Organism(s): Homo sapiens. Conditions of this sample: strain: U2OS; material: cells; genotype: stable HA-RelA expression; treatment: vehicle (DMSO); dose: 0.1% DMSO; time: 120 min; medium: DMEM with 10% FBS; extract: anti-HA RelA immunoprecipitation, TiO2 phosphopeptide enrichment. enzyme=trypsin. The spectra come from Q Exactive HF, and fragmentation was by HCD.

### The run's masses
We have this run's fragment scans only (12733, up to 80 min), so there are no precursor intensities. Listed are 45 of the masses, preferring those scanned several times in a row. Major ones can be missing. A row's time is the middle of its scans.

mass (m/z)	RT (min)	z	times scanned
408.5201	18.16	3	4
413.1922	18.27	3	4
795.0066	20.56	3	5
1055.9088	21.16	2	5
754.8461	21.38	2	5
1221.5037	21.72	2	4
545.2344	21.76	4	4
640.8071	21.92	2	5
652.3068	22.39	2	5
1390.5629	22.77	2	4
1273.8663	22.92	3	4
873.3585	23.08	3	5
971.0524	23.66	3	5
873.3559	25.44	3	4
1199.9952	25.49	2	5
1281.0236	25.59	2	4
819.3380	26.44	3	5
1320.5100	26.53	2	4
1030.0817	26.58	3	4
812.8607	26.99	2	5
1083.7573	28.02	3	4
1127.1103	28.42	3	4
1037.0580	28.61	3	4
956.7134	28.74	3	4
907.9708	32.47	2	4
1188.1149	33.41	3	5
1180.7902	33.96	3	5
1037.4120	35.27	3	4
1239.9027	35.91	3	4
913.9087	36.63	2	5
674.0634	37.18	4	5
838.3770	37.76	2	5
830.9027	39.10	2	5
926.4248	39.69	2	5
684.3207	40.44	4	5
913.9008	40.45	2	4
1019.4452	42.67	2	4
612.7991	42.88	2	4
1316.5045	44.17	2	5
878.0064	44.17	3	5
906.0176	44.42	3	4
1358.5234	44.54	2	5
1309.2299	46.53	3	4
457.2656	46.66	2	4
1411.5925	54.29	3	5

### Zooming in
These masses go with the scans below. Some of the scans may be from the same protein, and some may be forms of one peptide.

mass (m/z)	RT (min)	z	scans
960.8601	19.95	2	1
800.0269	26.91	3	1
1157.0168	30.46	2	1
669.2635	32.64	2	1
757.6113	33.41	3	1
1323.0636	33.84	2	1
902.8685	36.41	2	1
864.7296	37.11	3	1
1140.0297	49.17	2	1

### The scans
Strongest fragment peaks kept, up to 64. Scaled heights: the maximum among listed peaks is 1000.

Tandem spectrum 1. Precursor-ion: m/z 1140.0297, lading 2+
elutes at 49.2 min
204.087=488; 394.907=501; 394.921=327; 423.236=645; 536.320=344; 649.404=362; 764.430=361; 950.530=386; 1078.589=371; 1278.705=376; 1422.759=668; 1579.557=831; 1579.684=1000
Suggested sequence: DTSSS(+79.97)PTTGSTVQSVDLIFTR
Chance of being right: 50%
Other possibilities: DTSS(+79.97)SPTTGSTVQSVDLIFTR, 15%; DTS(+79.97)SSPTTGSTVQSVDLIFTR, 10%
Localization is not certain.
From: RWD domain-containing protein 2B (RWDD2B, P57060), if the peptide is right
What each peak is for the first candidate:
y3: 423.236
y4: 536.320
y5: 649.404
y6: 764.430
y8: 950.530
y9: 1078.589
y11: 1278.705
y13: 1422.759

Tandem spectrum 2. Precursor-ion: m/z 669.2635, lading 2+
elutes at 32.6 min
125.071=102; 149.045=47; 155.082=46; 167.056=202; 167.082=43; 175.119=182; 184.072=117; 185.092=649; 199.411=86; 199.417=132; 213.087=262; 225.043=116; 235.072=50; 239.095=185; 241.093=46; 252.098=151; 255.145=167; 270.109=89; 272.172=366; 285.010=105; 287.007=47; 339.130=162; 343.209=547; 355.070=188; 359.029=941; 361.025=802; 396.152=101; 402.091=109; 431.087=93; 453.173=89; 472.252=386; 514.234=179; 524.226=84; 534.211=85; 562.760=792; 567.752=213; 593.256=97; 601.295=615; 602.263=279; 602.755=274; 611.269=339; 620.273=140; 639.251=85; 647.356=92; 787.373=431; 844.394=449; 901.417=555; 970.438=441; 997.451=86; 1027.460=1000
Suggested sequence: DPGS(+79.97)GGWEEAPR
Chance of being right: 99%
Other possibilities: none found
From: TNFAIP3-interacting protein 2 (TNIP2, Q8NFZ5)
What each peak is:
PG internal: 155.082
y1: 175.119
a2: 185.092
b2: 213.087
b3-H2O: 252.098
y2-NH3: 255.145
b3: 270.109
y2: 272.172
b4-H3PO4: 339.130
y3: 343.209
b5-H3PO4: 396.152
b6-H3PO4: 453.173
y4: 472.252
y10-H3PO4++: 514.234
y11-H3PO4++: 562.760
y5: 601.295
p-H3PO4++: 620.273
b7-H3PO4: 639.251
y6: 787.373
y7: 844.394
y8: 901.417
y9-H3PO4: 970.438
y10-H3PO4: 1027.460

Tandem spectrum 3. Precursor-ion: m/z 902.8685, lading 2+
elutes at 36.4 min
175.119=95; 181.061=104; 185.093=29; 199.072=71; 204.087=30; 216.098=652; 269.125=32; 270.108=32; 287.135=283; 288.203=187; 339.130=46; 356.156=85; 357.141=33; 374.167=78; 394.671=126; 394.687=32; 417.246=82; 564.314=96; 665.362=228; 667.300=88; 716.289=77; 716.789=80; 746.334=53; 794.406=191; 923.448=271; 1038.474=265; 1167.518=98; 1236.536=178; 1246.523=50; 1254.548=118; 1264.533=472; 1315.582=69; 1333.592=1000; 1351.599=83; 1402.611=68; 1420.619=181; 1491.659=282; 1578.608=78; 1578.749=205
Suggested sequence: SQASPS(+79.97)EDEETFELR
Chance of being right: 99%
Other possibilities: none found
From: BTB/POZ domain-containing adapter for CUL3-mediated RhoA degradation protein 2 (TNFAIP1, Q13829)
What each peak is:
y1: 175.119
SP internal: 185.093
b2-NH3: 199.072
b2: 216.098
b3-H2O: 269.125
b3-NH3: 270.108
b3: 287.135
y2: 288.203
b4-H2O: 356.156
b4-NH3: 357.141
b4: 374.167
y3: 417.246
y4: 564.314
y5: 665.362
y11-H3PO4++: 667.300
y11++: 716.289
y11++ iso1: 716.789
y13-H3PO4++: 746.334
y6: 794.406
y7: 923.448
y8: 1038.474
y9: 1167.518
y10-H3PO4: 1236.536
y11-H3PO4: 1333.592
y12-H3PO4: 1420.619
y13-H3PO4: 1491.659

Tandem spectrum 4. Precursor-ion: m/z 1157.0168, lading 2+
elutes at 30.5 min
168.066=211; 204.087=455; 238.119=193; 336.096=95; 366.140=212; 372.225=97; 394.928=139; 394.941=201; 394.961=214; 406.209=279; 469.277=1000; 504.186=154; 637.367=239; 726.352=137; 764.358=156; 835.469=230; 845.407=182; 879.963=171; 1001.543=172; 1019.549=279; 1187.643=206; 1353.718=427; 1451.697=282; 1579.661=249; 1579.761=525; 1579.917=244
Suggested sequence: ESAAPAS(+79.97)PAPS(+79.97)PAPSPTPAPPQK
Chance of being right: 50%
Other possibilities: ES(+79.97)AAPASPAPS(+79.97)PAPSPTPAPPQK, 40%
Localization is not certain.
From: MAP7 domain-containing protein 1 (MAP7D1, Q3KQU3)
What each peak is for the first candidate:
PAS(+79.97) internal: 336.096
y3: 372.225
y4: 469.277
PAS(+79.97)PA internal: 504.186
y6: 637.367
y14++: 726.352
b9-H3PO4: 764.358
y8: 835.469
y10-H2O: 1001.543
y10: 1019.549
y12: 1187.643
y14-H3PO4: 1353.718
y14: 1451.697

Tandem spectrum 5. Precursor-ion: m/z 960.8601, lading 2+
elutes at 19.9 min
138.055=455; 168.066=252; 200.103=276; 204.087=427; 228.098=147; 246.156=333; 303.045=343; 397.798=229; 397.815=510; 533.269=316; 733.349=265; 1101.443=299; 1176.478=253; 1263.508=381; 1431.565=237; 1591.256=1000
Suggested sequence: SSAQADSGSS(+79.97)DDEAASEAR
Chance of being right: 55%
Other possibilities: SSAQADSGS(+79.97)SDDEAASEAR, 30%
Localization is not certain.
From: Interferon-related developmental regulator 2 (IFRD2, Q12894)
What each peak is for the first candidate:
b3-H2O: 228.098
y2: 246.156
y5: 533.269
y7: 733.349
y12-H3PO4: 1176.478
y13-H3PO4: 1263.508

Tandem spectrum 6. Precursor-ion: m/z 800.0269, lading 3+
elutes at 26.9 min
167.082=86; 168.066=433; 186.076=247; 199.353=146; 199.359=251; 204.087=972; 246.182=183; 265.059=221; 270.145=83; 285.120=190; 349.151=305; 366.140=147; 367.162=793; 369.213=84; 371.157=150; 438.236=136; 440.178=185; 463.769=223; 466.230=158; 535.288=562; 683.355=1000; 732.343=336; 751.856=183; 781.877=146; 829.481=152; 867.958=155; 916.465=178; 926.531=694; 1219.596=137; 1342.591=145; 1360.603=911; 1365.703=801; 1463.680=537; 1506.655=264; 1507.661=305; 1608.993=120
Suggested sequence: SSQPS(+79.97)PTAVPASDS(+79.97)PPTKQEVK
Chance of being right: 25%
Other possibilities: SSQPS(+79.97)PTAVPAS(+79.97)DSPPTKQEVK, 10%; SS(+79.97)QPSPTAVPASDS(+79.97)PPTKQEVK, 10%; S(+79.97)SQPSPTAVPASDS(+79.97)PPTKQEVK, 5%
Localization is not certain.
From: MAP7 domain-containing protein 1 (MAP7D1, Q3KQU3), if the peptide is right
What each peak is for the first candidate:
y2: 246.182
PTA internal: 270.145
b3-H2O: 285.120
PTAV internal: 369.213
PASD internal: 371.157
y8++: 463.769
y13-H3PO4++: 683.355
y13++: 732.343
y14++: 781.877
y7: 829.481
y8: 926.531
y13-H3PO4: 1365.703
y13: 1463.680

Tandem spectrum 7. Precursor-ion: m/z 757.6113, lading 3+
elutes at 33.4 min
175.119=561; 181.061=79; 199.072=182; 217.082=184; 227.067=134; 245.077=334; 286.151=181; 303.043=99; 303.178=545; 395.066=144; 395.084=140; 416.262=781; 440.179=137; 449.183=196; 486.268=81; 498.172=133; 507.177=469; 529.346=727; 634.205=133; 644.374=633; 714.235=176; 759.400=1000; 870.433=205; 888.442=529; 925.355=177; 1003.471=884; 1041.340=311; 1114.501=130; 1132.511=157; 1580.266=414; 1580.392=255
Suggested sequence: KTSS(+79.97)DDES(+79.97)EEDEDDLLQR
Chance of being right: 35%
Other possibilities: KTS(+79.97)SDDES(+79.97)EEDEDDLLQR, 30%; KT(+79.97)SSDDES(+79.97)EEDEDDLLQR, 20%; KTS(+79.97)S(+79.97)DDESEEDEDDLLQR, 5%
Localization is not certain.
From: U3 small nucleolar RNA-associated protein 18 homolog (UTP18, Q9Y5J1)
What each peak is for the first candidate:
y1: 175.119
DE-CO internal: 217.082
DE-H2O internal: 227.067
DE internal: 245.077
y2-NH3: 286.151
y2: 303.178
y3: 416.262
y4: 529.346
y5: 644.374
b6: 714.235
y6: 759.400
y7-H2O: 870.433
y7: 888.442
y8: 1003.471
b9-H3PO4: 1041.340
y9-H2O: 1114.501
y9: 1132.511

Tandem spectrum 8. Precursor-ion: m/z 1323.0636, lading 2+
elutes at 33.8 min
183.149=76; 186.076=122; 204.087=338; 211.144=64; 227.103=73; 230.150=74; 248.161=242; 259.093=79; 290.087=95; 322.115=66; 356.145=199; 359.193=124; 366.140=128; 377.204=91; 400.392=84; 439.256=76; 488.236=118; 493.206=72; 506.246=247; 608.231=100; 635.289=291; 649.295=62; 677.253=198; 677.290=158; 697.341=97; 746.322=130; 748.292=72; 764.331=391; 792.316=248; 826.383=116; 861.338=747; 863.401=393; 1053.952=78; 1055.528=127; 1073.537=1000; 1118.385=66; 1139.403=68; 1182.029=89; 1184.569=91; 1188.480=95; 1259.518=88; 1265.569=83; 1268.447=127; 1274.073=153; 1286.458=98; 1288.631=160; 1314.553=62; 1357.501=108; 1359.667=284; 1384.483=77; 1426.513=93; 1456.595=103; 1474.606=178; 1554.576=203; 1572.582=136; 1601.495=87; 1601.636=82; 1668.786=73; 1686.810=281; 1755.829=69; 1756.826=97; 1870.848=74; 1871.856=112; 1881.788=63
Suggested sequence: (+42.01)-AAPEEHDS(+79.97)PTEASQPIVEEEETK
Chance of being right: 99%
Other possibilities: none found
From: Probable ATP-dependent RNA helicase DDX47 (DDX47, Q9H0S4)
What each peak is:
PI-CO internal: 183.149
PI internal: 211.144
PE internal: 227.103
y2-H2O: 230.150
y2: 248.161
EE internal: 259.093
PEE internal: 356.145
y3-H2O: 359.193
y3: 377.204
PIVE internal: 439.256
y4-H2O: 488.236
PEEH internal: 493.206
y4: 506.246
PEEHD internal: 608.231
y5: 635.289
a6: 649.295
b6: 677.290
PIVEEE internal: 697.341
y6-H2O: 746.322
y6: 764.331
b7: 792.316
b8-H3PO4: 861.338
y7: 863.401
y9-H2O: 1055.528
y9: 1073.537
b10-H2O: 1139.403
y21-H3PO4++: 1182.029
y10-NH3: 1184.569
b11-H3PO4: 1188.480
b12-H3PO4: 1259.518
b11-H2O: 1268.447
p-H3PO4++: 1274.073
b11: 1286.458
y11: 1288.631
p-NH3++: 1314.553
b12: 1357.501
y12: 1359.667
b13-H2O: 1426.513
b14-H3PO4: 1474.606
b14-H2O: 1554.576
b14: 1572.582
y15-H2O: 1668.786
y15: 1686.810
y16-H3PO4: 1755.829
y16-H3PO4 iso1: 1756.826
y17-H3PO4: 1870.848
y17-H3PO4 iso1: 1871.856
b17: 1881.788

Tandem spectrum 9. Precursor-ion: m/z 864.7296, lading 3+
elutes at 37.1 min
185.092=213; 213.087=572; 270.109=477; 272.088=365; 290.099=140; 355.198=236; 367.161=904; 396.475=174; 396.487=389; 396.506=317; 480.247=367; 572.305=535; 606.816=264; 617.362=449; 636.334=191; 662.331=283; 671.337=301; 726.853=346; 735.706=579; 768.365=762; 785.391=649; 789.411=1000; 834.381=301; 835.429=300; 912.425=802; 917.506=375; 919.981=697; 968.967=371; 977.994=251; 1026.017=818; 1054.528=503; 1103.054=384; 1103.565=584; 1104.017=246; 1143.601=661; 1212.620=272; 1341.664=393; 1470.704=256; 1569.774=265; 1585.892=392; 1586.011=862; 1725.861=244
Suggested sequence: SSDPGPDIGVVEES(+79.97)PEKGDEISLR
Chance of being right: 99%
Other possibilities: none found
From: Treslin (TICRR, Q7Z2Z1)
What each peak is:
DP-CO internal: 185.092
DP internal: 213.087
DPG internal: 270.109
b3-H2O: 272.088
b3: 290.099
PEK internal: 355.198
DPGP internal: 367.161
PGPDI internal: 480.247
y10++: 572.305
y11-H3PO4++: 606.816
y5: 617.362
y12-H3PO4++: 671.337
y21+++: 768.365
y14-H3PO4++: 785.391
y7: 789.411
y14++: 834.381
y16++: 912.425
y8: 917.506
y17-H3PO4++: 919.981
y17++: 968.967
y19-H3PO4++: 1026.017
y20-H3PO4++: 1054.528
y21-H3PO4++: 1103.054
y21-H3PO4++ iso1: 1103.565
y10: 1143.601
y11-H3PO4: 1212.620
y12-H3PO4: 1341.664
y13-H3PO4: 1470.704
y14-H3PO4: 1569.774
y16-H3PO4: 1725.861

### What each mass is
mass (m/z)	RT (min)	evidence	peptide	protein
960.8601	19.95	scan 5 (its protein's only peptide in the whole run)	SSAQADSGSS(+79.97)DDEAASEAR (site uncertain)	IFRD2 (rests on one peptide)
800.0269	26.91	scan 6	SSQPS(+79.97)PTAVPASDS(+79.97)PPTKQEVK (only a guess)	MAP7D1, if the peptide is right
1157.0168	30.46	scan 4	ESAAPAS(+79.97)PAPS(+79.97)PAPSPTPAPPQK (site uncertain)	MAP7D1
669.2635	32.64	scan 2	DPGS(+79.97)GGWEEAPR	TNIP2
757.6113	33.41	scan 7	KTSS(+79.97)DDES(+79.97)EEDEDDLLQR (site uncertain)	UTP18
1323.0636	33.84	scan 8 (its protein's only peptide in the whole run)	(+42.01)-AAPEEHDS(+79.97)PTEASQPIVEEEETK	DDX47 (rests on one peptide)
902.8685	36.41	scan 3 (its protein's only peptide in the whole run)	SQASPS(+79.97)EDEETFELR	TNFAIP1 (rests on one peptide)
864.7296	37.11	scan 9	SSDPGPDIGVVEES(+79.97)PEKGDEISLR	TICRR
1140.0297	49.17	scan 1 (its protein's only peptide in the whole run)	DTSSS(+79.97)PTTGSTVQSVDLIFTR (only a guess)	RWDD2B, if the peptide is right (rests on one peptide)